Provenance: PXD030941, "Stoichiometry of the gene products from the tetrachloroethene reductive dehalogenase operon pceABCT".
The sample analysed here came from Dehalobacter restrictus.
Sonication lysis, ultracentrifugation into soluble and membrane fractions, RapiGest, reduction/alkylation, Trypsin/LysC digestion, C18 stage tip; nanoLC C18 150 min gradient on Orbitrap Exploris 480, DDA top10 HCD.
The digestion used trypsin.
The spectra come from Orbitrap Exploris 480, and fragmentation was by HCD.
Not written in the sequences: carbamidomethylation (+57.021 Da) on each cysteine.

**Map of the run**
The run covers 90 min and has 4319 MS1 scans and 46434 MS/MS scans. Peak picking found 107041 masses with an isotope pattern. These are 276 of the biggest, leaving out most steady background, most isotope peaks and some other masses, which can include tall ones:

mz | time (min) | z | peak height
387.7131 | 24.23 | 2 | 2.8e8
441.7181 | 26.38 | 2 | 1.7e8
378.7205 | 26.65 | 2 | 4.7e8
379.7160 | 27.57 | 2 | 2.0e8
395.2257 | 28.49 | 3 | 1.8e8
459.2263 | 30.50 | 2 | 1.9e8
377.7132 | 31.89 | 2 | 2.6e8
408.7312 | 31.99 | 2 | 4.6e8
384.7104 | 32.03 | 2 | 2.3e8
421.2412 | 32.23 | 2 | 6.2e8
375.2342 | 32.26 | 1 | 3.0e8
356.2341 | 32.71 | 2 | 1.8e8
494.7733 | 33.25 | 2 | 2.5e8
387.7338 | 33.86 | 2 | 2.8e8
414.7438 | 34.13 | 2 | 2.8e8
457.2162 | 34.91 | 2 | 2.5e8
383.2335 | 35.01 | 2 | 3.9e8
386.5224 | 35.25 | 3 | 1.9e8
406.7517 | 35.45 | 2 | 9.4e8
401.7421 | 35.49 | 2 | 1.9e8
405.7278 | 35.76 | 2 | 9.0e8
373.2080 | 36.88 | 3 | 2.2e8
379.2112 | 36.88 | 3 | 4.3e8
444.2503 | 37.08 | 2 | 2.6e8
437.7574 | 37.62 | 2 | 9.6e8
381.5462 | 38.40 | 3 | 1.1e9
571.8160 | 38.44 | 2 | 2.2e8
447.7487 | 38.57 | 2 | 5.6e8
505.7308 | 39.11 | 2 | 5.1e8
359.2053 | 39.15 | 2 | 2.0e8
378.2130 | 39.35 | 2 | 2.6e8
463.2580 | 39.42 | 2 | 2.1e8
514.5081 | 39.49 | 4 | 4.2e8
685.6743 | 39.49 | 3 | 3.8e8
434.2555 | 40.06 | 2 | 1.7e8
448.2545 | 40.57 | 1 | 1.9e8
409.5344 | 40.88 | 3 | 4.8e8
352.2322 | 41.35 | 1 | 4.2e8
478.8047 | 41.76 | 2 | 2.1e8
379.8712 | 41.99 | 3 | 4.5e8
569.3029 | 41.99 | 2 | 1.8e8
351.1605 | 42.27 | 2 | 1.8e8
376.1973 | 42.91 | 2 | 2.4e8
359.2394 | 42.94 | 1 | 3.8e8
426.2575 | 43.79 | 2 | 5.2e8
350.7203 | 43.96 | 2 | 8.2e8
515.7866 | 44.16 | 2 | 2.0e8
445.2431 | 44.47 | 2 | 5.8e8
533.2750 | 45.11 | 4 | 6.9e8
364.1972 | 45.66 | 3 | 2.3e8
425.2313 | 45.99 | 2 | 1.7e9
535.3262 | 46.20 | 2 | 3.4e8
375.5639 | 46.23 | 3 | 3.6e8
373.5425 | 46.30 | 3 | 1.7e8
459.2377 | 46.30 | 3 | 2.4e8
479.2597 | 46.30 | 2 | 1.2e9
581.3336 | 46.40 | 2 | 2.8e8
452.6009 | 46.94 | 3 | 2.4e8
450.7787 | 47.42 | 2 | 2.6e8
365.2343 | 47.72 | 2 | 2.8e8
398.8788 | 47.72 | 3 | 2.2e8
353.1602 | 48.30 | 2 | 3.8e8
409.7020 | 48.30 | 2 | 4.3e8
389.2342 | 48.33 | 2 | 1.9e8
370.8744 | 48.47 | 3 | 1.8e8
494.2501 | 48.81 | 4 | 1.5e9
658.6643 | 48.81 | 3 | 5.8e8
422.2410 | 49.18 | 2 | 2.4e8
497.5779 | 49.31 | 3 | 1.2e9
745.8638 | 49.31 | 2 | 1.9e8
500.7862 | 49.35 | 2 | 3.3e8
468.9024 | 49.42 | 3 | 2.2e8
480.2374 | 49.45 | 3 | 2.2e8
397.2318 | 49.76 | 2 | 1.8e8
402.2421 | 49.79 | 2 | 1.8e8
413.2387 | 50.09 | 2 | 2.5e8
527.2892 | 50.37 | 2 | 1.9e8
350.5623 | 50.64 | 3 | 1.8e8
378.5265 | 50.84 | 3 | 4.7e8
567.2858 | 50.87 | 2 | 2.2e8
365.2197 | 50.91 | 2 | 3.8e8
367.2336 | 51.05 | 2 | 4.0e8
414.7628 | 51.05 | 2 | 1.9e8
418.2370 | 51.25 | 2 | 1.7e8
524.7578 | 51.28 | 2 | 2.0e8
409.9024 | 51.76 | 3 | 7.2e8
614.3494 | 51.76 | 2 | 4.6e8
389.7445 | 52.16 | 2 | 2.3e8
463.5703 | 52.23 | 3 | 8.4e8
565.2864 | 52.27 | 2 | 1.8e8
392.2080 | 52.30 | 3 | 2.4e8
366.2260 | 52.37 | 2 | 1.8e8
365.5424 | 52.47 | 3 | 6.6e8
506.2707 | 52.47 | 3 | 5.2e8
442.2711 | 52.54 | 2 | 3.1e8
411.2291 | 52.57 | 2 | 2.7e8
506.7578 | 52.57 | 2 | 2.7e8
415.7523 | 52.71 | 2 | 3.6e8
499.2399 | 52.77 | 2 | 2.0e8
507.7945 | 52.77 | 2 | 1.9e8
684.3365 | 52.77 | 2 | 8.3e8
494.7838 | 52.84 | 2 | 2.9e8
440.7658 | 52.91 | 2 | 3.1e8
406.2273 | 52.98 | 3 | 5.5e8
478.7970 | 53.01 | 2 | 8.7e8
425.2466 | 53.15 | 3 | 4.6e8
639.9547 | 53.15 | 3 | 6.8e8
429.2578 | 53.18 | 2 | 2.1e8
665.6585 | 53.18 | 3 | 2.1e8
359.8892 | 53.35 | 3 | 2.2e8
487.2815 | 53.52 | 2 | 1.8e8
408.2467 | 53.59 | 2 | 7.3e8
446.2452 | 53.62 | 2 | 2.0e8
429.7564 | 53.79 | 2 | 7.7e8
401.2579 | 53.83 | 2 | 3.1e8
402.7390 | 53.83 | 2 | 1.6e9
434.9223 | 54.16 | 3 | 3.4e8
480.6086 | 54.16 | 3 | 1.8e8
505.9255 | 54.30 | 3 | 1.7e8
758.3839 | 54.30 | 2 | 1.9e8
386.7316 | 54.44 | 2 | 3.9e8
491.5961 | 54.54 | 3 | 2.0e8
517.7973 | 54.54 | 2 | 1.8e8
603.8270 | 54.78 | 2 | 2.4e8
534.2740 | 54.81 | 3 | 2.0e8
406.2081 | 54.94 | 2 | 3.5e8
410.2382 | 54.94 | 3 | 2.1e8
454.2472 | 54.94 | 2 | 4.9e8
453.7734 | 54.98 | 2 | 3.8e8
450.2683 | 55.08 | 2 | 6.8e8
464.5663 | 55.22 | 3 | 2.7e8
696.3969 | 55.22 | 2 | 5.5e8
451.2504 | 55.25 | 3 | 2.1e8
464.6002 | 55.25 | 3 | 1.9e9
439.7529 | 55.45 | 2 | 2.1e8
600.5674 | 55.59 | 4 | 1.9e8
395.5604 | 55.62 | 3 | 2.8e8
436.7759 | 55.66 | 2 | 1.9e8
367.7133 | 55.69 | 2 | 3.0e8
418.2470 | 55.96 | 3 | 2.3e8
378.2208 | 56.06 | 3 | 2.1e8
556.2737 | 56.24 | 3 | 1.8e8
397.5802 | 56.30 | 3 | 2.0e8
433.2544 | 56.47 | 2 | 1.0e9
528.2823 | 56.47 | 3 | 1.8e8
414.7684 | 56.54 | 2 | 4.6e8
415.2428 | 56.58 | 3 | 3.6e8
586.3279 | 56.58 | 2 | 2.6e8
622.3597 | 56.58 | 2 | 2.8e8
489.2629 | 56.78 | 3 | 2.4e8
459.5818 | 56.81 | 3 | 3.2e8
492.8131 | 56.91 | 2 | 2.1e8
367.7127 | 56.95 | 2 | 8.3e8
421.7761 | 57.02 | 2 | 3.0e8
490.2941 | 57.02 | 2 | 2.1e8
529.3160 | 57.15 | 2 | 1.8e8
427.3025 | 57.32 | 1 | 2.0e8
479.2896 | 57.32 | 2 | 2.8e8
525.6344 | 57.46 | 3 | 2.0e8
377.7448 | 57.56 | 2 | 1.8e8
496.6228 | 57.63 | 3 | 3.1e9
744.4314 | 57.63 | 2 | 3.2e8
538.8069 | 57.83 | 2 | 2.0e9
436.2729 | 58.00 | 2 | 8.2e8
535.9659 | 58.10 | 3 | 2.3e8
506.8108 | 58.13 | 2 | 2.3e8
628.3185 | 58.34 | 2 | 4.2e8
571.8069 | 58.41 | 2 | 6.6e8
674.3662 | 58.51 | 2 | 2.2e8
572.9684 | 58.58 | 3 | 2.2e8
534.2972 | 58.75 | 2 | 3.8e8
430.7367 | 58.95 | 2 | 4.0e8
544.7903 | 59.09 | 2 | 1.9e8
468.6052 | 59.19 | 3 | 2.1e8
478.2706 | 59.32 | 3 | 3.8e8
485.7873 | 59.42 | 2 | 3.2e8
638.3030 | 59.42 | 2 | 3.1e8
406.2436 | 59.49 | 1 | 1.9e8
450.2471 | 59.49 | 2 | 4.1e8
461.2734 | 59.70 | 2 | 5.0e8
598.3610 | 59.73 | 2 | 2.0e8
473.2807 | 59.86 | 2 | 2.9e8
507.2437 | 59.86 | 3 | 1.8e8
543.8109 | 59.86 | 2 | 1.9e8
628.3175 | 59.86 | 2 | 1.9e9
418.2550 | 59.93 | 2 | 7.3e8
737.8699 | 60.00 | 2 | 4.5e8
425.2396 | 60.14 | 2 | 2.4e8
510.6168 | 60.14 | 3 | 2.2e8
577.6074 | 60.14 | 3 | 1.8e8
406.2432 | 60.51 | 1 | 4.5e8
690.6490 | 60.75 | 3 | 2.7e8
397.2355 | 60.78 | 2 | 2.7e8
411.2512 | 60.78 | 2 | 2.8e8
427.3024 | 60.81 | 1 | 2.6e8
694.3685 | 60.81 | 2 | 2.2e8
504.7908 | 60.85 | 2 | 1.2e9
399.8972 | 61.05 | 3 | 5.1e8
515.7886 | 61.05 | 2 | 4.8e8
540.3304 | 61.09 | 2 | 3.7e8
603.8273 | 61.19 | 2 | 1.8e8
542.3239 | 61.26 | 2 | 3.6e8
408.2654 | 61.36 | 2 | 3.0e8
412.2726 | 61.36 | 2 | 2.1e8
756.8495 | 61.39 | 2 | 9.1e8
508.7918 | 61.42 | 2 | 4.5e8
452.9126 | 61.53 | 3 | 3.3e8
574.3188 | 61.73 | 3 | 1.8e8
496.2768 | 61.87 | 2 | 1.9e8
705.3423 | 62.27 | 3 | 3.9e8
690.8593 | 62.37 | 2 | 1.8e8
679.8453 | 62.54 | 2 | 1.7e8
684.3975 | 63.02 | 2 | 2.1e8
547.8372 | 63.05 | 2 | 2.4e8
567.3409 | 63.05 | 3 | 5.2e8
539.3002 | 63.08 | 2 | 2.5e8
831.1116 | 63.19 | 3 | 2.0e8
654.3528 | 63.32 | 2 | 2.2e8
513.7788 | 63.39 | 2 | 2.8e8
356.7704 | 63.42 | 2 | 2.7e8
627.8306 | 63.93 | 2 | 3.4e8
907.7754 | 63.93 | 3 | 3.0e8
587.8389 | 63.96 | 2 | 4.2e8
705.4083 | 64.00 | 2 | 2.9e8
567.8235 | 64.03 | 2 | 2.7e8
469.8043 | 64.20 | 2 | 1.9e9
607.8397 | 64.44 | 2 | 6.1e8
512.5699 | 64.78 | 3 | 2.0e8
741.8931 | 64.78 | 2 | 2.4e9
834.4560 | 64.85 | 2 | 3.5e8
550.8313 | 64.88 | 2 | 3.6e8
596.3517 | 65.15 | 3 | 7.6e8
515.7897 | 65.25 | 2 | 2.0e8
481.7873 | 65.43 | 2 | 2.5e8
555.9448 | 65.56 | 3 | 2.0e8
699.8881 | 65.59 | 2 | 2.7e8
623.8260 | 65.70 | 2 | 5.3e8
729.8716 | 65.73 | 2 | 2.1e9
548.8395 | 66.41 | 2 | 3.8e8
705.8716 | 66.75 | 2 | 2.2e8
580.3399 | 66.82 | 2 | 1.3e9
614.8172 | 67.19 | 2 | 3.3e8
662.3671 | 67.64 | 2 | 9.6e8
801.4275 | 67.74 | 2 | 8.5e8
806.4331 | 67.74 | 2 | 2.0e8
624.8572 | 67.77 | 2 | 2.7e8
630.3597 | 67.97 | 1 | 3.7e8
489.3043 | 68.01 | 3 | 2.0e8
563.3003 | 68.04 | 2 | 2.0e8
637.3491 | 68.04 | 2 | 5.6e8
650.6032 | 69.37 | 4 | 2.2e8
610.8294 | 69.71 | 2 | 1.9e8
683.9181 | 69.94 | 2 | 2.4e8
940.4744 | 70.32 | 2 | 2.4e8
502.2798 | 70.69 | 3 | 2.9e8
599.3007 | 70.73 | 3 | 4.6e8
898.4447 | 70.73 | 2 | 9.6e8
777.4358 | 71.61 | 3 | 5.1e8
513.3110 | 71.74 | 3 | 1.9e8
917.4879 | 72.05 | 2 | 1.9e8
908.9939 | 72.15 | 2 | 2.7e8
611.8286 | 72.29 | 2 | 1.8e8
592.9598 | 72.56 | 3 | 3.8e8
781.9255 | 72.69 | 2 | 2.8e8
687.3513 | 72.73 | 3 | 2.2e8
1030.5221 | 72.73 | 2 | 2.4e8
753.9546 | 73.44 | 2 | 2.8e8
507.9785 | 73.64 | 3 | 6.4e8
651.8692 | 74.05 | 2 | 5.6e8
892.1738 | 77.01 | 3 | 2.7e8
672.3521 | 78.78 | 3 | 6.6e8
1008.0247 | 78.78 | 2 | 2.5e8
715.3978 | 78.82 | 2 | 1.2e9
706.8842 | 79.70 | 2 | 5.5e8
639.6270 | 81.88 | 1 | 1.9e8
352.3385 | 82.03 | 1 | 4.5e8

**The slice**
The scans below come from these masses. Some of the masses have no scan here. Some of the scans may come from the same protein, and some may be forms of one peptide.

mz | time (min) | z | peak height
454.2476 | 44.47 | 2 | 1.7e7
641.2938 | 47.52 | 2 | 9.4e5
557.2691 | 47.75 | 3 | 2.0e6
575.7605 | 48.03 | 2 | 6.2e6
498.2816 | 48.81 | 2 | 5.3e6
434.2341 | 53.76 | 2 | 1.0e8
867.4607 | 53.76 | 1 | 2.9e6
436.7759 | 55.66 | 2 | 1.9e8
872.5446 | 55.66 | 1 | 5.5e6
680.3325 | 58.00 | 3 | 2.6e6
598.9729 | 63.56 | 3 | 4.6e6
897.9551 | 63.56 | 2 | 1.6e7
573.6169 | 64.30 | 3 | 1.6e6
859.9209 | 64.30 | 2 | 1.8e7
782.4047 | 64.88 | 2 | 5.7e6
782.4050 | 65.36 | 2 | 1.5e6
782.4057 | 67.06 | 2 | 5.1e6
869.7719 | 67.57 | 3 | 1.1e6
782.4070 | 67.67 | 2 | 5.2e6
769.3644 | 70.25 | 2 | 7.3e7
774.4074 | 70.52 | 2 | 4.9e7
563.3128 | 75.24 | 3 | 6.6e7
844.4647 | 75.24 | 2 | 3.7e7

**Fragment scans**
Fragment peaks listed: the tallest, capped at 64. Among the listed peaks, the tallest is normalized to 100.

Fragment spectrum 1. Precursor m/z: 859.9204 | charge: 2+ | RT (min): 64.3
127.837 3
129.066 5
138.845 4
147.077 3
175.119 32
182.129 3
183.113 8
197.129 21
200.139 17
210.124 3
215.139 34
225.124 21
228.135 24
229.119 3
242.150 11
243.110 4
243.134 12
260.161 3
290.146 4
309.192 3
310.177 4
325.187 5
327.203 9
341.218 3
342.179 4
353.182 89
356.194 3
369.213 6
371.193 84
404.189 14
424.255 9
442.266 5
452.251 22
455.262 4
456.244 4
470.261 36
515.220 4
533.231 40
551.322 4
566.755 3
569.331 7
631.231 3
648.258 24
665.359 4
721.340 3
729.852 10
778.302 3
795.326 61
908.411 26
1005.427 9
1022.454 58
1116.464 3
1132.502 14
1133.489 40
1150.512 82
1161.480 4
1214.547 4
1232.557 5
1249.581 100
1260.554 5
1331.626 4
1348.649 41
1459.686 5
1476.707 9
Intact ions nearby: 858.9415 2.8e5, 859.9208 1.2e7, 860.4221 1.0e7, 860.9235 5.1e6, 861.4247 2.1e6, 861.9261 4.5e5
Peptide: EIQVVQNIFDENDR (secure, 99%)
Protein: Hydrogenase nickel incorporation protein HypB (hypB, A0A857DIQ1)
Assignments:
1249.58 → y10
353.18 → b3-H2O
371.19 → b3
1150.51 → y9
795.33 → y6
1022.45 → y8
1348.65 → y11
533.23 → y4
1133.49 → y9-NH3
470.26 → b4
215.14 → a2
175.12 → y1
908.41 → y7
228.14 → int QV
648.26 → y5
452.25 → b4-H2O
225.12 → b2-H2O
200.14 → int QV-CO
1132.50 → y9-H2O
404.19 → y3
243.13 → b2
242.15 → int IQ
729.85 → y12-H2O++
327.20 → int QVV
1476.71 → y12
1005.43 → y8-NH3
569.33 → b5
1232.56 → y10-NH3
442.27 → a4
1459.69 → y12-NH3
551.32 → b5-H2O
455.26 → int QVVQ
342.18 → int VQN
290.15 → y2
1331.63 → y11-NH3
243.11 → int QN
515.22 → y4-H2O
341.22 → int IQV
778.30 → y6-NH3
566.76 → y9-H2O++
631.23 → y5-NH3
356.19 → int QNI

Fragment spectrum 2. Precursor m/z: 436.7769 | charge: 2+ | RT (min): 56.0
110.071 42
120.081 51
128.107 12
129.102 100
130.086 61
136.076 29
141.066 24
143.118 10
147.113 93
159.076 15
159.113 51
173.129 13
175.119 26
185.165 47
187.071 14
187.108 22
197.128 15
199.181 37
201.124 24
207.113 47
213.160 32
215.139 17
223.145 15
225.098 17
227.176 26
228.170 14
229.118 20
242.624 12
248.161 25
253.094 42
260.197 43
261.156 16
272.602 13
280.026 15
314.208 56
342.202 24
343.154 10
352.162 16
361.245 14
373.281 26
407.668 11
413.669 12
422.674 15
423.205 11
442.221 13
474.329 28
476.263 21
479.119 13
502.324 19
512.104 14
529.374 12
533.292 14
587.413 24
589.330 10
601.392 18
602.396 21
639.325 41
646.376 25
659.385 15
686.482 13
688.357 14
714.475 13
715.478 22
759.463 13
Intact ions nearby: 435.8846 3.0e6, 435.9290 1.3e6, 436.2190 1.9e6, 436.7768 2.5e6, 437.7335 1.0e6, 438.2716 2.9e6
Peptide: ADVILLTK (secure, 99%)
Protein: Hydrogenase nickel incorporation protein HypB (hypB, A0A857DIQ1)
Assignments:
129.10 → y1-H2O
147.11 → y1
130.09 → y1-NH3
474.33 → y4
248.16 → y2
587.41 → y5
159.08 → a2
187.07 → b2
361.25 → y3
686.48 → y6

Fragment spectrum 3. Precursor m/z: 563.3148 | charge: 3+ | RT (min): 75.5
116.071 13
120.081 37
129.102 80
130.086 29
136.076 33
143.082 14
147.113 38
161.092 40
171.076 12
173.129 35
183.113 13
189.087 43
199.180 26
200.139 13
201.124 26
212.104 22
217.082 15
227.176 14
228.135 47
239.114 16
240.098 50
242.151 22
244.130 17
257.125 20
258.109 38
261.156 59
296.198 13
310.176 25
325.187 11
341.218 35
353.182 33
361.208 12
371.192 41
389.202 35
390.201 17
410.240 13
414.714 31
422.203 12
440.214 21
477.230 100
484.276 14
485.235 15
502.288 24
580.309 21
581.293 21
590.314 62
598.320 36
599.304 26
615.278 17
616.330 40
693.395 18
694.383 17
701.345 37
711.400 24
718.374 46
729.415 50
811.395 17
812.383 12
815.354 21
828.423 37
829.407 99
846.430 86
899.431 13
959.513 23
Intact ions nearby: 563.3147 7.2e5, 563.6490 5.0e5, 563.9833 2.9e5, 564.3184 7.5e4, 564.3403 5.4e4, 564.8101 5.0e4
Peptide: TSSIINLIQQLSENK (secure, 99%)
Protein: Hydrogenase nickel incorporation protein HypB (hypB, A0A857DIQ1)
Assignments:
477.23 → y4
829.41 → y7-NH3
846.43 → y7
129.10 → y1-H2O
590.31 → y5
261.16 → y2
729.42 → b7
228.14 → int IN
718.37 → y6
189.09 → b2
371.19 → b4-H2O
161.09 → a2
616.33 → b6
147.11 → y1
258.11 → b3-H2O
701.35 → y6-NH3
828.42 → y7-H2O
598.32 → b6-H2O
173.13 → int SI-CO
341.22 → int IIN
389.20 → b4
414.71 → y7-H2O++
130.09 → y1-NH3
201.12 → int SI
199.18 → int II-CO
599.30 → b6-NH3
502.29 → b5
711.40 → b7-H2O
959.51 → y8
242.15 → int IQ
257.13 → int QQ
244.13 → y2-NH3
390.20 → y3
217.08 → int SE
227.18 → int II
484.28 → b5-H2O
200.14 → int IN-CO
183.11 → int SI-H2O
171.08 → b2-H2O
361.21 → a4

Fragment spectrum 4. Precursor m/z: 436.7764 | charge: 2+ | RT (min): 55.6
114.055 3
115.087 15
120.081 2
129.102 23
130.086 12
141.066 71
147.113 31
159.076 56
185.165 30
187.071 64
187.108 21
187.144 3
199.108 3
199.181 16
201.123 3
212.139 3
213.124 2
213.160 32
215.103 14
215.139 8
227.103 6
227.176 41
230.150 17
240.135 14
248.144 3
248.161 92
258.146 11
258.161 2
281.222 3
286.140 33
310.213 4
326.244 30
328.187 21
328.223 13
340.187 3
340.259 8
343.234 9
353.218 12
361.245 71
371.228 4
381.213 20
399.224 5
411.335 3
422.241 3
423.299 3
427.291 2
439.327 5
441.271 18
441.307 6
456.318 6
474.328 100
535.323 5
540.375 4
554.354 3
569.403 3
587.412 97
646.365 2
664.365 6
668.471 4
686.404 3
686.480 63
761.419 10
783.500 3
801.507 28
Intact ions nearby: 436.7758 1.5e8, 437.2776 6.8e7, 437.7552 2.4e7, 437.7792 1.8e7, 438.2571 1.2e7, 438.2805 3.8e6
Same precursor as scan 2 and at about the same time. Recurring here: scan 2's b2, y1, y2, y3, y4, y5 and y6.
Peptide: ADVILLTK (secure, 99%)
Protein: Hydrogenase nickel incorporation protein HypB (hypB, A0A857DIQ1)
Assignments:
474.33 → y4
587.41 → y5
248.16 → y2
361.25 → y3
187.07 → b2
686.48 → y6
159.08 → a2
227.18 → int IL
286.14 → b3
213.16 → int VI
147.11 → y1
326.24 → int VIL
185.17 → int VI-CO
801.51 → y7
129.10 → y1-H2O
328.19 → int DVI
187.11 → int DV-CO
381.21 → b4-H2O
441.27 → int DVIL
230.15 → y2-H2O
199.18 → int IL-CO
215.10 → int DV
328.22 → int LLT
130.09 → y1-NH3
258.15 → a3
343.23 → y3-H2O
215.14 → int LT
340.26 → int ILL
456.32 → y4-H2O
441.31 → int ILLT
439.33 → int VILL
399.22 → b4
310.21 → int LLT-H2O
371.23 → a4
668.47 → y6-H2O
569.40 → y5-H2O
187.14 → int LT-CO
783.50 → y7-H2O

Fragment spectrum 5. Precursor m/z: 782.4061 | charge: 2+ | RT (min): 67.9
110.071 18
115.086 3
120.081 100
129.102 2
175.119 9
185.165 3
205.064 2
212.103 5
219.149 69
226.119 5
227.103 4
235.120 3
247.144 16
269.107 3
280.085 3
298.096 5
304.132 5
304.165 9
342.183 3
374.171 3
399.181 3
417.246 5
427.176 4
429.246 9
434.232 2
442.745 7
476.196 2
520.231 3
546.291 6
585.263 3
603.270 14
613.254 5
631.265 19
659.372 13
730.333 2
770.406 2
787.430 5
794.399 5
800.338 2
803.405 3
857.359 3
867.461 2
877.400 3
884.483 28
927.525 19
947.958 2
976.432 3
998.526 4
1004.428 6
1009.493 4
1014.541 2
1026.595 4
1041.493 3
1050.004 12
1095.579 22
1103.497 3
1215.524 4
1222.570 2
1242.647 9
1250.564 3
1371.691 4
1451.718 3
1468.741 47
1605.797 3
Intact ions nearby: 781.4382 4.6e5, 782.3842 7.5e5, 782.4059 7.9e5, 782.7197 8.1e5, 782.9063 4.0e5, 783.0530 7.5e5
Peptide: M[Oxidation]GVFVVNIMGAPGAGK (uncertain, 50%); else other (uncertain, 50%)
Protein: Hydrogenase nickel incorporation protein HypB (hypB, A0A857DIQ1), if the peptide is right
Assignments:
120.08 → immonium F
429.25 → y5
226.12 → int GAP
304.13 → b3
205.06 → b2
129.10 → y1-H2O
1014.54 → y11
Probably co-isolated: FVGFGTMHPEFPNPQLEIER/3 at m/z 782.38, with y1 175.12, b2 247.14, b3 304.17, y3 417.25, y4 546.29, y5 659.37, y6 787.43, b8 877.40, y7 884.48, y8 998.53, y9 1095.58, b10 1103.50, y10 1242.65, b11 1250.56, y11 1371.69, y12 1468.74, y13 1605.80

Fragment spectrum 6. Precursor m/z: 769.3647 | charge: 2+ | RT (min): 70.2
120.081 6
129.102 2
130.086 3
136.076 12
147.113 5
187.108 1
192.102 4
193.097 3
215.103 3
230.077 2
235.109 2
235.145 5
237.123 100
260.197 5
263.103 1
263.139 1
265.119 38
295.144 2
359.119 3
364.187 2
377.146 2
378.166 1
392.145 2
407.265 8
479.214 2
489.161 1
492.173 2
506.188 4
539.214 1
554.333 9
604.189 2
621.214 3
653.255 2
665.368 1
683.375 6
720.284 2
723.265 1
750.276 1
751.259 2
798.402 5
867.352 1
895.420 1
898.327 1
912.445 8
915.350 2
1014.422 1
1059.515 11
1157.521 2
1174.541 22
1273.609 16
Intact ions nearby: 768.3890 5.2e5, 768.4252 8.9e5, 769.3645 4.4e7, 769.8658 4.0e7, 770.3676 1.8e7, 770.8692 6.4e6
Peptide: TYVDFNDEFFLK (secure, 99%)
Protein: Hydrogenase nickel incorporation protein HypB (hypB, A0A857DIQ1)
Assignments:
237.12 → a2
265.12 → b2
1174.54 → y9
1273.61 → y10
136.08 → immonium Y
1059.52 → y8
554.33 → y4
407.27 → y3
912.45 → y7
683.38 → y5
120.08 → immonium F
147.11 → y1
260.20 → y2
798.40 → y6
235.15 → int YV-CO
506.19 → int FNDE
130.09 → y1-NH3
215.10 → int VD
359.12 → int NDE
492.17 → int DFND
129.10 → y1-H2O
392.15 → int DEF
1157.52 → y9-NH3
364.19 → b3
479.21 → b4
377.15 → int DFN
235.11 → int DF-CO
230.08 → int ND
295.14 → int FF
539.21 → int DEFF
263.10 → int DF
895.42 → y7-NH3
187.11 → int VD-CO
263.14 → int YV
665.37 → y5-H2O
378.17 → int YVD

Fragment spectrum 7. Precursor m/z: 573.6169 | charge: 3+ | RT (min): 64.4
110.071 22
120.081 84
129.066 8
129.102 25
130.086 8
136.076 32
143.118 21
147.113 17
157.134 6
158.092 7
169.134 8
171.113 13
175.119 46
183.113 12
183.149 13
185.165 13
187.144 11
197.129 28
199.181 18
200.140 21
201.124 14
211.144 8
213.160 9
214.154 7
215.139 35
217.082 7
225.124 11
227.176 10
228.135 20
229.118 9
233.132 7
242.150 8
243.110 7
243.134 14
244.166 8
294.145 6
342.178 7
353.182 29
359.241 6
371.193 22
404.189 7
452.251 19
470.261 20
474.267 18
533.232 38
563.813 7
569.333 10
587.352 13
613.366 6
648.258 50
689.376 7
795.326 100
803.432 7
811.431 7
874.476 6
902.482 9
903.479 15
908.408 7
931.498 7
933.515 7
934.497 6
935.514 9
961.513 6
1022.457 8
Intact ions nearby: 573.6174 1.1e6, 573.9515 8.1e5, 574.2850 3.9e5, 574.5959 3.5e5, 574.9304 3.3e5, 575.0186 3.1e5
The same neutral mass as scan 1, in a different charge state and at about the same time. Shared peaks include scan 1's b5, y1, y3, y4, y5, y6, y7 and y8.
Peptide: EIQVVQNIFDENDR (secure, 99%)
Protein: Hydrogenase nickel incorporation protein HypB (hypB, A0A857DIQ1)
Assignments:
795.33 → y6
120.08 → immonium F
648.26 → y5
175.12 → y1
533.23 → y4
215.14 → a2
353.18 → b3-H2O
371.19 → b3
200.14 → int QV-CO
228.14 → int QV
470.26 → b4
452.25 → b4-H2O
243.13 → b2
225.12 → b2-H2O
569.33 → b5
242.15 → int IQ
1022.46 → y8
342.18 → int VQN
404.19 → y3
811.43 → b7
908.41 → y7
214.15 → int IQ-CO
158.09 → y1-NH3
243.11 → int QN

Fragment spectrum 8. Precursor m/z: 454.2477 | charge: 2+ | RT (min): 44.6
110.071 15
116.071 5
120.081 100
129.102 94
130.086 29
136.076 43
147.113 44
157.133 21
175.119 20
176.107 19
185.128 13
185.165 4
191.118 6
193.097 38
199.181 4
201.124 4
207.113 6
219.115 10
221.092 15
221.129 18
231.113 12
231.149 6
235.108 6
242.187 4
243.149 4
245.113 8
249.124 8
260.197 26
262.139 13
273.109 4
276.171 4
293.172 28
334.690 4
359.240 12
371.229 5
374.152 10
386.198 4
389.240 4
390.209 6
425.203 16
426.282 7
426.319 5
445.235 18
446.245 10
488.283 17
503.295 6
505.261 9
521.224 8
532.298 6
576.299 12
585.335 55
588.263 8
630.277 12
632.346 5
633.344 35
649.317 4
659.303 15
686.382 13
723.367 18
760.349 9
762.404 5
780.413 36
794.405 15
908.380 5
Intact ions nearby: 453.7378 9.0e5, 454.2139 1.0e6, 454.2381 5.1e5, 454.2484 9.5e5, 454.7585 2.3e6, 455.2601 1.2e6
Peptide: IAFATQEK (probable, 95%)
Protein: Hydrogenase nickel incorporation protein HypB (hypB, A0A857DIQ1)
Assignments:
120.08 → immonium F
129.10 → y1-H2O
147.11 → y1
130.09 → y1-NH3
157.13 → a2
723.37 → y6
794.41 → y7
185.13 → b2
576.30 → y5
505.26 → y4
632.35 → b6

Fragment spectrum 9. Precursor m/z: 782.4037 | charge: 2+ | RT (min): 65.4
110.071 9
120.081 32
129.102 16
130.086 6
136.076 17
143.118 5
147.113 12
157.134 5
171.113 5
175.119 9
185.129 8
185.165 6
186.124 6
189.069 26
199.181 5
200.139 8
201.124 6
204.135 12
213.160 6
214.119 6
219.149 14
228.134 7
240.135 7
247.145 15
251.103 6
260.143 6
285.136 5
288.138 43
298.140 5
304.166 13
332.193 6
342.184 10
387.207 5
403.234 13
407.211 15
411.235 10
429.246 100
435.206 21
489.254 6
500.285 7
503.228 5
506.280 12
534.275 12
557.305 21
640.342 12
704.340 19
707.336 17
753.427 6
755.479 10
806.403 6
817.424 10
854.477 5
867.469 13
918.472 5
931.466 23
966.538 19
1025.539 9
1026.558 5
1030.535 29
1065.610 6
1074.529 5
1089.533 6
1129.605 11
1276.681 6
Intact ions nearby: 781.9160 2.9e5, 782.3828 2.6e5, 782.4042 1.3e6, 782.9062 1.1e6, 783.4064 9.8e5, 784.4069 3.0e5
Peptide: MGVFVVNIM[Oxidation]GAPGAGK (secure, 99%)
Protein: Hydrogenase nickel incorporation protein HypB (hypB, A0A857DIQ1)
Assignments:
429.25 → y5
288.14 → b3
120.08 → immonium F
1030.54 → y11
189.07 → b2
931.47 → y10
557.31 → y7
435.21 → b4
704.34 → y8
966.54 → y11-CH4SO
129.10 → y1-H2O
247.15 → int VF
407.21 → a4
219.15 → int VF-CO
867.47 → y10-CH4SO
403.23 → int GVFV
304.17 → int GVF
534.28 → b5
640.34 → y8-CH4SO
506.28 → a5
147.11 → y1
204.14 → y2
1129.61 → y12
817.42 → y9
200.14 → int NI-CO
500.29 → y6
228.13 → int NI
1065.61 → y12-CH4SO
260.14 → a3
186.12 → y2-H2O
332.19 → y4
753.43 → y9-CH4SO
130.09 → y1-NH3
214.12 → int VN
1276.68 → y13

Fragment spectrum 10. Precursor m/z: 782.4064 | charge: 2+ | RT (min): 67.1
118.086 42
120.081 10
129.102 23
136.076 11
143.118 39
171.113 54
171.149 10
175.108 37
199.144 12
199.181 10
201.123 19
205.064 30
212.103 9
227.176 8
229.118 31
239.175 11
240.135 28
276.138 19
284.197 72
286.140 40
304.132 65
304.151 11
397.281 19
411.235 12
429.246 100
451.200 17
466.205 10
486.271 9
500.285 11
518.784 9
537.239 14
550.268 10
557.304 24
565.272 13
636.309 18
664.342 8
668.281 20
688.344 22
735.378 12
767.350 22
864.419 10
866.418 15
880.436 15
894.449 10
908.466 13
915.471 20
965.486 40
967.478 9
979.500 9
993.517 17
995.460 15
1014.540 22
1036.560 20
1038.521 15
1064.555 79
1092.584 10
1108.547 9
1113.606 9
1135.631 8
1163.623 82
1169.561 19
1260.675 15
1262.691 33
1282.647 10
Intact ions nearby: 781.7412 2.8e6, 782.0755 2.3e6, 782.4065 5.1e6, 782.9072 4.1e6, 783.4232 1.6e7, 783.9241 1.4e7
The same precursor as scan 9, but 2 min later. A modification may sit on another residue here, which would move the fragments between the two sites. Recurring here: that scan's y5, y6 and y7.
Peptide: M[Oxidation]GVFVVNIMGAPGAGK (secure, 99%)
Protein: Hydrogenase nickel incorporation protein HypB (hypB, A0A857DIQ1)
Assignments:
429.25 → y5
304.13 → b3
205.06 → b2
240.14 → b3-CH4SO
557.30 → y7
129.10 → y1-H2O
1014.54 → y11
688.34 → y8
915.47 → y10
276.14 → a3
451.20 → b4
1260.68 → y13
500.29 → y6
550.27 → b5
120.08 → immonium F
486.27 → b5-CH4SO
1113.61 → y12

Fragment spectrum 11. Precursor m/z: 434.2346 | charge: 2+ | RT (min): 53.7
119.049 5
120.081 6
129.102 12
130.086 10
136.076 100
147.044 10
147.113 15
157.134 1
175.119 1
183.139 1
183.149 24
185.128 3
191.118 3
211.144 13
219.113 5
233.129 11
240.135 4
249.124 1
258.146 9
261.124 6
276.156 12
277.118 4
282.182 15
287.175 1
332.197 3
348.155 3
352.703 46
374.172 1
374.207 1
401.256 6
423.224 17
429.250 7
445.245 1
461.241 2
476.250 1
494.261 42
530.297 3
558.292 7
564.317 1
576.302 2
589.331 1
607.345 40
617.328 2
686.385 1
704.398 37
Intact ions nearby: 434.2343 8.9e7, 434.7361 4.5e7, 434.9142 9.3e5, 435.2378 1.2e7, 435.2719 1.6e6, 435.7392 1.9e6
Peptide: YPLAFEK (secure, 99%)
Protein: Hydrogenase nickel incorporation protein HypB (hypB, A0A857DIQ1)
Assignments:
136.08 → immonium Y
352.70 → y6++
494.26 → y4
607.35 → y5
704.40 → y6
183.15 → int PL-CO
423.22 → y3
282.18 → int PLA
147.11 → y1
211.14 → int PL
129.10 → y1-H2O
276.16 → y2
233.13 → a2
130.09 → y1-NH3
258.15 → y2-H2O
429.25 → int PLAF
558.29 → int PLAFE
261.12 → b2
120.08 → immonium F
219.11 → int AF
277.12 → int FE
332.20 → int LAF
185.13 → int LA
348.16 → int AFE
191.12 → int AF-CO
461.24 → int LAFE
249.12 → int FE-CO
374.21 → b3
157.13 → int LA-CO
476.25 → y4-H2O
686.39 → y6-H2O
445.25 → b4
589.33 → y5-H2O

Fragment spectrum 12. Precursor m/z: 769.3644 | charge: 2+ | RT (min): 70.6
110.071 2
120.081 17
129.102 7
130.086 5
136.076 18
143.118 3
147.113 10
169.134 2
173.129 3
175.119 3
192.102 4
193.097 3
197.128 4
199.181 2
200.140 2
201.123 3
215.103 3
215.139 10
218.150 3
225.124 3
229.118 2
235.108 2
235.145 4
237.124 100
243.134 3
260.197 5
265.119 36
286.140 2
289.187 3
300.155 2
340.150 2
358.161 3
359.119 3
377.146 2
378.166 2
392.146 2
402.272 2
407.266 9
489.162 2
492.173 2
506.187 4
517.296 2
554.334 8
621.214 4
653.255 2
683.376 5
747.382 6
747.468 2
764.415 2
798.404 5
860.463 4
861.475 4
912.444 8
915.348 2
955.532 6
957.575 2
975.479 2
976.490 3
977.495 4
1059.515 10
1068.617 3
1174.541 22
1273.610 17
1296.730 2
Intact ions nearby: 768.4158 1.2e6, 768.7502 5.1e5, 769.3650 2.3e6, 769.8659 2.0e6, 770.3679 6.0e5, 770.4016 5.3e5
Same precursor as scan 6 and at about the same time. Recurring here: that scan's y3, y4, y5, y6, y7, y8, y9 and y10.
Peptide: TYVDFNDEFFLK (secure, 99%)
Protein: Hydrogenase nickel incorporation protein HypB (hypB, A0A857DIQ1)
Assignments:
237.12 → a2
265.12 → b2
1174.54 → y9
136.08 → immonium Y
120.08 → immonium F
1273.61 → y10
147.11 → y1
1059.52 → y8
407.27 → y3
912.44 → y7
554.33 → y4
129.10 → y1-H2O
683.38 → y5
130.09 → y1-NH3
260.20 → y2
798.40 → y6
506.19 → int FNDE
215.10 → int VD
359.12 → int NDE
392.15 → int DEF
492.17 → int DFND
378.17 → int YVD
377.15 → int DFN

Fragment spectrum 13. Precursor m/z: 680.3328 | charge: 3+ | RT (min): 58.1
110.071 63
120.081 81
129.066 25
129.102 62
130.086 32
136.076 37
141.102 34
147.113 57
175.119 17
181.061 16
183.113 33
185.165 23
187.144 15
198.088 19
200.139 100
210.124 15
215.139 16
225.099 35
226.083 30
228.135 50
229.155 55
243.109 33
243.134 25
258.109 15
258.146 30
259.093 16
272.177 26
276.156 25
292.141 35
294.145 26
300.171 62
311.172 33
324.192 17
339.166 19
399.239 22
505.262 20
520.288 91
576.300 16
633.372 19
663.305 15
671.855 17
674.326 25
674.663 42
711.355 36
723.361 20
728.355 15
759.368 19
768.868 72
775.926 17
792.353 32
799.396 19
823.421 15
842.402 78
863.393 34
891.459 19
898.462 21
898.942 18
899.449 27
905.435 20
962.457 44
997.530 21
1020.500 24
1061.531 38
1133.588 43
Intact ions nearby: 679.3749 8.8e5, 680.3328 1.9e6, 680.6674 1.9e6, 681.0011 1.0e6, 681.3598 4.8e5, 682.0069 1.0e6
Relative to scan 8, this peptide measures about 1131.50 Da heavier. Shared peaks include scan 8's y1, y4, y5 and y6.
Peptide: QNIFDENDRIAFATQEK (secure, 99%)
Protein: Hydrogenase nickel incorporation protein HypB (hypB, A0A857DIQ1)
Assignments:
120.08 → immonium F
842.40 → y14++
768.87 → y13++
129.10 → y1-H2O
147.11 → y1
674.66 → precursor-NH3+++
711.36 → y12++
225.10 → b2-H2O
243.11 → b2
130.09 → y1-NH3
226.08 → b2-NH3
258.15 → y2-H2O
899.45 → y15++ M+1
276.16 → y2
674.33 → precursor-H2O+++
723.36 → y6
505.26 → y4
339.17 → b3-NH3
898.94 → y15++
576.30 → y5

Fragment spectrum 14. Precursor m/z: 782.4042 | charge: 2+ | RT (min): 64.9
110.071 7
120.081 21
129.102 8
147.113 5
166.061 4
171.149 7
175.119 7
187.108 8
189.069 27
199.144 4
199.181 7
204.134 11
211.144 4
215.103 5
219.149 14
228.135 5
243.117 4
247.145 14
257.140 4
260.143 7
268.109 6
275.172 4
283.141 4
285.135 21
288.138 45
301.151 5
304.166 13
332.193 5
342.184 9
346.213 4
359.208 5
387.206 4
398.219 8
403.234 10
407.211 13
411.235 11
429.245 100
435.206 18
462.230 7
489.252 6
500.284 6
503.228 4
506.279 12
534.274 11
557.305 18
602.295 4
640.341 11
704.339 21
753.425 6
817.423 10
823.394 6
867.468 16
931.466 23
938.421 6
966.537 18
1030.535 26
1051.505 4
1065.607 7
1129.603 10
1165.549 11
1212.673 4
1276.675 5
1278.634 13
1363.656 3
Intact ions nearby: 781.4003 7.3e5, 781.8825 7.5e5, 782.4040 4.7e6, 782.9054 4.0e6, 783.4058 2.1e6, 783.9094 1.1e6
Same precursor as scan 9. Recurring here: that scan's y6, y7, y8, y9, y10, y11, y12 and y13.
Peptide: MGVFVVNIM[Oxidation]GAPGAGK (secure, 99%)
Protein: Hydrogenase nickel incorporation protein HypB (hypB, A0A857DIQ1)
Assignments:
429.25 → y5
288.14 → b3
189.07 → b2
1030.54 → y11
931.47 → y10
120.08 → immonium F
704.34 → y8
557.31 → y7
435.21 → b4
966.54 → y11-CH4SO
867.47 → y10-CH4SO
219.15 → int VF-CO
247.15 → int VF
407.21 → a4
304.17 → int GVF
506.28 → a5
204.13 → y2
640.34 → y8-CH4SO
534.27 → b5
403.23 → int GVFV
817.42 → y9
1129.60 → y12
187.11 → y2-NH3
129.10 → y1-H2O
1065.61 → y12-CH4SO
260.14 → a3
171.15 → int VV-CO
500.28 → y6
753.43 → y9-CH4SO
147.11 → y1
332.19 → y4
228.14 → int NI
1276.68 → y13
346.21 → int VFV
275.17 → y3
1212.67 → y13-CH4SO
283.14 → int GAPG
199.14 → int VV
Probably co-isolated: FHLNLDFVDASER/2 at m/z 781.88, with y1 175.12, b2 285.14, b3 398.22, y4 462.23, y7 823.39, y8 938.42, y9 1051.51, y10 1165.55, y11 1278.63

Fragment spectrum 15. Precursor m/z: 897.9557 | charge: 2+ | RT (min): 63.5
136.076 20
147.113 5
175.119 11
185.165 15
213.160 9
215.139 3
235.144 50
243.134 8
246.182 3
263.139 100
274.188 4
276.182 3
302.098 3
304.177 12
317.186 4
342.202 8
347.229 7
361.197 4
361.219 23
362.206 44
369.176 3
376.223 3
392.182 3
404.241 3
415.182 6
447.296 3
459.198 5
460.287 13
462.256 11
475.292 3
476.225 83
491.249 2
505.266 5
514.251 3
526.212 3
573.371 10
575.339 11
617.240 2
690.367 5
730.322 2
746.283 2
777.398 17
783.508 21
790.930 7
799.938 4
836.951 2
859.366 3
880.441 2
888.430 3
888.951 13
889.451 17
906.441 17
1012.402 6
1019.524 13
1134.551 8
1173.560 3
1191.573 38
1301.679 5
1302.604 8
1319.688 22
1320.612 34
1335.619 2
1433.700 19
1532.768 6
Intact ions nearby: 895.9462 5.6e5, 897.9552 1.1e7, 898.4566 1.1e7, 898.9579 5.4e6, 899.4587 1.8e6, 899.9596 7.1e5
Peptide: VYVIEGDIESDIDTVK (secure, 99%)
Protein: Hydrogenase nickel incorporation protein HypB (hypB, A0A857DIQ1)
Assignments:
263.14 → b2
235.14 → a2
362.21 → b3
1191.57 → y11
1320.61 → y12
136.08 → immonium Y
1433.70 → y13
906.44 → y8
889.45 → precursor-H2O++ M+1
777.40 → y7
185.17 → int VI-CO
888.95 → precursor-H2O++
1019.52 → y9
575.34 → y5
462.26 → y4
213.16 → int VI
1302.60 → y12-H2O
1134.55 → y10
243.13 → int IE
342.20 → int VIE
347.23 → y3
415.18 → int IEGD
1532.77 → y14
505.27 → int YVIE
147.11 → y1
690.37 → y6
215.14 → int IE-CO
376.22 → int YVI
475.29 → b4
302.10 → int EGD
888.43 → y8-H2O
246.18 → y2
1173.56 → y11-H2O
447.30 → a4

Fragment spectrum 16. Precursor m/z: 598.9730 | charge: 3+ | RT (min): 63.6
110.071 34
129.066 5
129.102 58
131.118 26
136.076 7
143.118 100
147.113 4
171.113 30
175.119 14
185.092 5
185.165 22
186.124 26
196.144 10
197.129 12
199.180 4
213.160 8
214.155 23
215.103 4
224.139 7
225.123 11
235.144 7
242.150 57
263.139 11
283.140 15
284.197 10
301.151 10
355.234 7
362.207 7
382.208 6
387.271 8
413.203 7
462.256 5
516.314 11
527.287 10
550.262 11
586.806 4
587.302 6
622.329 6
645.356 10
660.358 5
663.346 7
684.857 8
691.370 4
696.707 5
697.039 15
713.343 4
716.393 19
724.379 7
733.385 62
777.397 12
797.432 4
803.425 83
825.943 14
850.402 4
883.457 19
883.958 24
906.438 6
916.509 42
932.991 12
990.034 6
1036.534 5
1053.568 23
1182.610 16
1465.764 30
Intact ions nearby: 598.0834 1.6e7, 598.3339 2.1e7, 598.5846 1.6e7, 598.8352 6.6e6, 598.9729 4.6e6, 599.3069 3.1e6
Same neutral mass as scan 15, at another charge and at about the same time. Recurring here: scan 15's b2, b3, y1, y4, y7 and y8.
Peptide: VYVIEGDIESDIDTVK (probable, 90%)
Protein: Hydrogenase nickel incorporation protein HypB (hypB, A0A857DIQ1)
Assignments:
129.10 → y1-H2O
777.40 → y7
263.14 → b2
235.14 → a2
136.08 → immonium Y
362.21 → b3
906.44 → y8
462.26 → y4
147.11 → y1
Probably co-isolated: GLLQIVDGKPSVEHLSAEEVLR/4 at m/z 598.08, with b2 171.11, y1 175.12, b3 284.20, y3 387.27, y4 516.31, y5 645.36, y6 716.39, y7 803.43, y8 916.51, y9 1053.57, y10 1182.61, y13 1465.76

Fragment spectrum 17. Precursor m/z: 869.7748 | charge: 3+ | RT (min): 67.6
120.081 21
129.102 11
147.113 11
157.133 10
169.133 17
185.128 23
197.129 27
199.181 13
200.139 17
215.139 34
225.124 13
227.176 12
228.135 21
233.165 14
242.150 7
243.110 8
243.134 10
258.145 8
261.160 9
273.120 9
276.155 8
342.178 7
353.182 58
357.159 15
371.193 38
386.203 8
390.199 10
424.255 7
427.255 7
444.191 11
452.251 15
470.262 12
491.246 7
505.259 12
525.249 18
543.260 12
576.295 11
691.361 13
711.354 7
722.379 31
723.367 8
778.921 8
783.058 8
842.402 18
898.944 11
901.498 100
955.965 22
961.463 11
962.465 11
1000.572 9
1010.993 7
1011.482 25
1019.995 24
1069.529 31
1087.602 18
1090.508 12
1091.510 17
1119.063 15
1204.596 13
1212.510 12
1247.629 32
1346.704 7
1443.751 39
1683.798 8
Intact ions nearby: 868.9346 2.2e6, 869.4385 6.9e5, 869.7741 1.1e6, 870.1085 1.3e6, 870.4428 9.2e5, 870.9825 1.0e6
Against scan 13, the neutral mass is about 568.33 Da heavier. Recurring here: that scan's y1, y2, y4, y5, y6, y12++, y14++ and y15++.
Peptide: EIQVVQNIFDENDRIAFATQEK (secure, 99%)
Protein: Hydrogenase nickel incorporation protein HypB (hypB, A0A857DIQ1)
Assignments:
353.18 → b3-H2O
371.19 → b3
215.14 → a2
1069.53 → y18++
1011.48 → y17-NH3++
1020.00 → y17++
185.13 → int IA
955.97 → y16++
120.08 → immonium F
228.14 → int QV
842.40 → y14++
200.14 → int QV-CO
452.25 → b4-H2O
1119.06 → y19++
233.17 → int IF-CO
225.12 → b2-H2O
470.26 → b4
505.26 → y4
147.11 → y1
898.94 → y15++
576.30 → y5
129.10 → y1-H2O
157.13 → int IA-CO
243.13 → b2
261.16 → int IF
723.37 → y6
1683.80 → y14
243.11 → int QN
386.20 → y3-H2O
258.15 → y2-H2O
276.16 → y2
711.35 → y12++
1010.99 → y17-H2O++
342.18 → int VQN
242.15 → int IQ

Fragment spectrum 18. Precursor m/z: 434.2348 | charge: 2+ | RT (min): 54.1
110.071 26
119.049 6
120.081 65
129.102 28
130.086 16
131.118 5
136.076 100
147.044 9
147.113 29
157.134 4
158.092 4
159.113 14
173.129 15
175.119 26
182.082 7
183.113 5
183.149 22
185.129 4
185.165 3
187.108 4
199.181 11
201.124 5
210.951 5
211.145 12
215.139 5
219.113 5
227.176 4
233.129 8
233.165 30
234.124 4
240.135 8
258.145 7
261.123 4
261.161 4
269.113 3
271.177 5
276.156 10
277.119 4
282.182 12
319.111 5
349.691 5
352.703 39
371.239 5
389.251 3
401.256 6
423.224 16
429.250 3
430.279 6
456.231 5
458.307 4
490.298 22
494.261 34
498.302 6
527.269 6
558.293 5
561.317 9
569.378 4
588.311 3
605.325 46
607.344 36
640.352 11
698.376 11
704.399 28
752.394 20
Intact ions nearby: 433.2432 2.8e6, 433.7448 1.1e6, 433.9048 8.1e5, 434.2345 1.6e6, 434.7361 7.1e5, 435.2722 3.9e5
The same precursor as scan 11 and at about the same time. Shared peaks include scan 11's b2, y1, y2, y3, y4, y5, y6 and y6++.
Peptide: YPLAFEK (secure, 99%)
Protein: Hydrogenase nickel incorporation protein HypB (hypB, A0A857DIQ1)
Assignments:
136.08 → immonium Y
120.08 → immonium F
352.70 → y6++
607.34 → y5
494.26 → y4
147.11 → y1
129.10 → y1-H2O
704.40 → y6
183.15 → int PL-CO
423.22 → y3
130.09 → y1-NH3
282.18 → int PLA
211.15 → int PL
276.16 → y2
233.13 → a2
258.15 → y2-H2O
219.11 → int AF
558.29 → int PLAFE
185.13 → int LA
261.12 → b2
157.13 → int LA-CO
277.12 → int FE
429.25 → int PLAF

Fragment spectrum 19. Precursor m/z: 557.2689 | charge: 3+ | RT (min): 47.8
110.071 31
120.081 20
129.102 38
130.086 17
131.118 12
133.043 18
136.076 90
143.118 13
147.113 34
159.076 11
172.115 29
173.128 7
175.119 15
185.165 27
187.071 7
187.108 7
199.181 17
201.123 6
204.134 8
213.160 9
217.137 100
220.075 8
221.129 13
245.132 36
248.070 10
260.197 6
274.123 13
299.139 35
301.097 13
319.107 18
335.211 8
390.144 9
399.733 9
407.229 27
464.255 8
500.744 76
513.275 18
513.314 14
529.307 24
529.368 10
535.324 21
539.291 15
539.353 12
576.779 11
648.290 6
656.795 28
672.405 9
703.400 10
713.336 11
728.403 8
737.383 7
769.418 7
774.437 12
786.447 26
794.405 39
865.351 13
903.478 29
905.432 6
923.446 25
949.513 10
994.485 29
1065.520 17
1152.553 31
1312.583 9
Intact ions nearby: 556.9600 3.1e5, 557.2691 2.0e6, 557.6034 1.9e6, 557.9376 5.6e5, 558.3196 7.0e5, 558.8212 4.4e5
Peptide: MLICSAAEGSDKPYK (secure, 99%)
Protein: Hydrogenase nickel incorporation protein HypB (hypB, A0A857DIQ1)
Assignments:
217.14 → a2
136.08 → immonium Y
794.41 → y7
129.10 → y1-H2O
245.13 → b2
147.11 → y1
1152.55 → y11
994.49 → y9
656.80 → y12++
407.23 → y3
923.45 → y8
535.32 → y4
319.11 → int CSA
133.04 → immonium C(cam)
130.09 → y1-NH3
1065.52 → y10
274.12 → int IC
301.10 → int CSA-H2O
713.34 → y13++
159.08 → int SA
576.78 → y11++
248.07 → int CS
1312.58 → y12
390.14 → int CSAA
220.08 → int CS-CO
187.07 → int EG
737.38 → y6
905.43 → y8-H2O

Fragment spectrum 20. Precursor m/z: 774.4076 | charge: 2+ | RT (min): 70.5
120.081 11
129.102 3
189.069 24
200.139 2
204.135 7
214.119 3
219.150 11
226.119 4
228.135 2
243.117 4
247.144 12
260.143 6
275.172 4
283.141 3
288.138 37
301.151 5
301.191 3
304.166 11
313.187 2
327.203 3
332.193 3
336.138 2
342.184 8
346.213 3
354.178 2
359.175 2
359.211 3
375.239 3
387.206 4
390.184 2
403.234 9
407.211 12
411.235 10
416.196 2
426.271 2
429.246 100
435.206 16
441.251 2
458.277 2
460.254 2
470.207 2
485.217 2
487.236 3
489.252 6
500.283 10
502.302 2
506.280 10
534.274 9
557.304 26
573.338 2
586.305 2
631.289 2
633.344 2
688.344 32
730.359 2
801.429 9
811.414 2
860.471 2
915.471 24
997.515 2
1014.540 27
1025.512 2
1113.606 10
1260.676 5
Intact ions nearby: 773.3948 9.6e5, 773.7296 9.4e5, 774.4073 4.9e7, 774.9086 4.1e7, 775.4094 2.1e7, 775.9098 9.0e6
Against scan 9, the neutral mass is about 15.99 Da lighter. Recurring here: that scan's b3, b4, b5, y2, y4, y5, y6 and y7. Moved by the same mass: that scan's y8 to 688.34, y9 to 801.43, y10 to 915.47, y11 to 1014.54, y12 to 1113.61.
Peptide: MGVFVVNIMGAPGAGK (secure, 99%)
Protein: Hydrogenase nickel incorporation protein HypB (hypB, A0A857DIQ1)
Assignments:
429.25 → y5
288.14 → b3
688.34 → y8
1014.54 → y11
557.30 → y7
189.07 → b2
915.47 → y10
435.21 → b4
247.14 → int VF
407.21 → a4
120.08 → immonium F
304.17 → int GVF
219.15 → int VF-CO
500.28 → y6
506.28 → a5
1113.61 → y12
403.23 → int GVFV
801.43 → y9
534.27 → b5
204.14 → y2
260.14 → a3
1260.68 → y13
226.12 → int GAP
275.17 → y3
332.19 → y4
346.21 → int VFV
283.14 → int GAPG
327.20 → int VNI
214.12 → int VN
129.10 → y1-H2O
860.47 → b8
313.19 → int VVN
730.36 → b7-NH3
426.27 → int VVNI
633.34 → b6
997.52 → y11-NH3
359.18 → int NIM
460.25 → int FVVN
228.14 → int NI
416.20 → int NIMG
200.14 → int NI-CO

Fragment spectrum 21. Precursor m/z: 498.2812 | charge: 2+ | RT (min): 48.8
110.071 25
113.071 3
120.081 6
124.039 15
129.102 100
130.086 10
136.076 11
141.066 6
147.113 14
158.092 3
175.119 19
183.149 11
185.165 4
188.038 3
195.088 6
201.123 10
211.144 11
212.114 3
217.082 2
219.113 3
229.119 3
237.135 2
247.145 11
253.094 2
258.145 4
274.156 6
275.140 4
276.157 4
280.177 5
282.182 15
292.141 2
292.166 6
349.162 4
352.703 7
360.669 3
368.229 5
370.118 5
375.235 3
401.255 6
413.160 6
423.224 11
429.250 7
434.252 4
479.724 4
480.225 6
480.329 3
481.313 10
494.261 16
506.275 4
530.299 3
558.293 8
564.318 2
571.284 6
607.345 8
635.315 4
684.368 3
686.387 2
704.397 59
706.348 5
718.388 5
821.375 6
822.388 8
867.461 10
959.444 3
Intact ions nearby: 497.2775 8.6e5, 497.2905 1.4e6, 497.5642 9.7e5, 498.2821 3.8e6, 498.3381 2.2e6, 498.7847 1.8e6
Compared with scan 18, this peptide measures about 128.09 Da heavier. The peaks in common include that scan's y1, y2, y3, y4, y5, y6 and y6++.
Peptide: KYPLAFEK (secure, 99%)
Protein: Hydrogenase nickel incorporation protein HypB (hypB, A0A857DIQ1)
Assignments:
129.10 → y1-H2O
704.40 → y6
494.26 → y4
282.18 → int PLA
147.11 → y1
423.22 → y3
136.08 → immonium Y
867.46 → y7
130.09 → y1-NH3
558.29 → int PLAFE
607.35 → y5
352.70 → y6++
429.25 → int PLAF
120.08 → immonium F
274.16 → b2-H2O
292.17 → b2
258.15 → y2-H2O
276.16 → y2
275.14 → b2-NH3
686.39 → y6-H2O

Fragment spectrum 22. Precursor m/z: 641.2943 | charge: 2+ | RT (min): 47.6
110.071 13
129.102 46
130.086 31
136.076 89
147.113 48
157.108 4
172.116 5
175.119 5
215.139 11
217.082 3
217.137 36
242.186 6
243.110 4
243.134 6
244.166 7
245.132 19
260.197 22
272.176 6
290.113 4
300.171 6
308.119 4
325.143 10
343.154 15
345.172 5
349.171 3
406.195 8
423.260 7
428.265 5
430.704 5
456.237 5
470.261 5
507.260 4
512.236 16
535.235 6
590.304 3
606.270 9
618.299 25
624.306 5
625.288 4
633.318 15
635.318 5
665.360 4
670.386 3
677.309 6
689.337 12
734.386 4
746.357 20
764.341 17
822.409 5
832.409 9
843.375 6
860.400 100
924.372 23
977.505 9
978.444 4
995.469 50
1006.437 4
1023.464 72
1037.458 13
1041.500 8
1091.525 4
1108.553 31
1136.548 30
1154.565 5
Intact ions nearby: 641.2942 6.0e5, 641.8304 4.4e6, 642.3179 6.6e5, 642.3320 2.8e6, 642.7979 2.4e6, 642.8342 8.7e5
Against scan 19, this peptide measures about 388.21 Da lighter. Shared peaks include scan 19's b2 and y1. Moved by the same mass: that scan's y6 to 349.17 (y3 here), y7 to 406.20 (y4 here), y8 to 535.24 (y5 here), y9 to 606.27 (y6 here), y10 to 677.31 (y7 here).
Peptide: MLICSAAEGSDK (secure, 99%)
Protein: Hydrogenase nickel incorporation protein HypB (hypB, A0A857DIQ1)
Assignments:
147.11 → y1
129.10 → y1-H2O
217.14 → a2
130.09 → y1-NH3
924.37 → y9
245.13 → b2
764.34 → y8
1037.46 → y10
606.27 → y6
406.20 → y4
677.31 → y7
535.24 → y5
349.17 → y3

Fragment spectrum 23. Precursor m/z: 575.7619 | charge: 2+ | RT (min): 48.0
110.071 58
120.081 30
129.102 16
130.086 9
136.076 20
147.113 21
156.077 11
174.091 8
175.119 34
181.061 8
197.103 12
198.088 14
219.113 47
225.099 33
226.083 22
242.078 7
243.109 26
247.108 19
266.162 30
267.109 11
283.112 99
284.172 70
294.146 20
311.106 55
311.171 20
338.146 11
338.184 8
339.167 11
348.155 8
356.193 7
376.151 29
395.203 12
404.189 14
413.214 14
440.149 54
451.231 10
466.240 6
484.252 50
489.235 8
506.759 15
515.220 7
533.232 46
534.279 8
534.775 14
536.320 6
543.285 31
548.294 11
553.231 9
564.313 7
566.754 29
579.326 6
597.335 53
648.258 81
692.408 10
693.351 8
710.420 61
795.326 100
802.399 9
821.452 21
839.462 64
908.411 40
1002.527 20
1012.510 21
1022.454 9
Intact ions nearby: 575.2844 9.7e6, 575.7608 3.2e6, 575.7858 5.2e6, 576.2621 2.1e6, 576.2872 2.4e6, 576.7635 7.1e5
Compared with scan 1, this peptide measures about 568.32 Da lighter. Shared peaks include that scan's y1, y3, y4, y5, y6, y7 and y8.
Peptide: QNIFDENDR (secure, 99%)
Protein: Hydrogenase nickel incorporation protein HypB (hypB, A0A857DIQ1)
Assignments:
795.33 → y6
648.26 → y5
533.23 → y4
908.41 → y7
175.12 → y1
225.10 → b2-H2O
120.08 → immonium F
566.75 → precursor-H2O++
243.11 → b2
226.08 → b2-NH3
404.19 → y3
339.17 → b3-NH3
1022.45 → y8
338.18 → b3-H2O
515.22 → y4-H2O
356.19 → b3

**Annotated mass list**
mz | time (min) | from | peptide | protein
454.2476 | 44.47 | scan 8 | IAFATQEK | hypB
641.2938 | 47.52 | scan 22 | MLICSAAEGSDK | hypB
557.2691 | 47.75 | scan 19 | MLICSAAEGSDKPYK | hypB
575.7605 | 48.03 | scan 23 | QNIFDENDR | hypB
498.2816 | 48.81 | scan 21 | KYPLAFEK | hypB
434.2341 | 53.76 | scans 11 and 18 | YPLAFEK | hypB
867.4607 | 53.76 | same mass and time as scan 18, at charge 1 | YPLAFEK | hypB
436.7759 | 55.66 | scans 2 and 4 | ADVILLTK | hypB
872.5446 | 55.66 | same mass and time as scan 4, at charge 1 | ADVILLTK | hypB
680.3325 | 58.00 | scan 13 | QNIFDENDRIAFATQEK | hypB
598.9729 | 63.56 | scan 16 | VYVIEGDIESDIDTVK | hypB
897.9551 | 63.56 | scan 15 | VYVIEGDIESDIDTVK | hypB
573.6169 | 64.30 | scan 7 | EIQVVQNIFDENDR | hypB
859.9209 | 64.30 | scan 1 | EIQVVQNIFDENDR | hypB
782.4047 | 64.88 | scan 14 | MGVFVVNIM[Oxidation]GAPGAGK | hypB
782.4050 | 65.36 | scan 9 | MGVFVVNIM[Oxidation]GAPGAGK | hypB
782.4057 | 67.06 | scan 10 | M[Oxidation]GVFVVNIMGAPGAGK | hypB
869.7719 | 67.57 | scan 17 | EIQVVQNIFDENDRIAFATQEK | hypB
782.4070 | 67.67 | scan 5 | M[Oxidation]GVFVVNIMGAPGAGK (uncertain) | hypB, if the peptide is right
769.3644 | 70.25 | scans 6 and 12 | TYVDFNDEFFLK | hypB
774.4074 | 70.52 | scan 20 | MGVFVVNIMGAPGAGK | hypB
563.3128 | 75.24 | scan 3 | TSSIINLIQQLSENK | hypB
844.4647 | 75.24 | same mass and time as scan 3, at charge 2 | TSSIINLIQQLSENK | hypB

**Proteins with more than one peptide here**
- Scans 1, 2, 3, 4, 6, 7, 8, 9, 10, 11, 12, 13, 14, 15, 16, 17, 18, 19, 20, 21, 22 and 23: 14 peptides of Hydrogenase nickel incorporation protein HypB (hypB, A0A857DIQ1). These scans cover residues 5-26, 30-76, 137-166 and 171-182 of its 216 residues. Scan 5 may belong here too.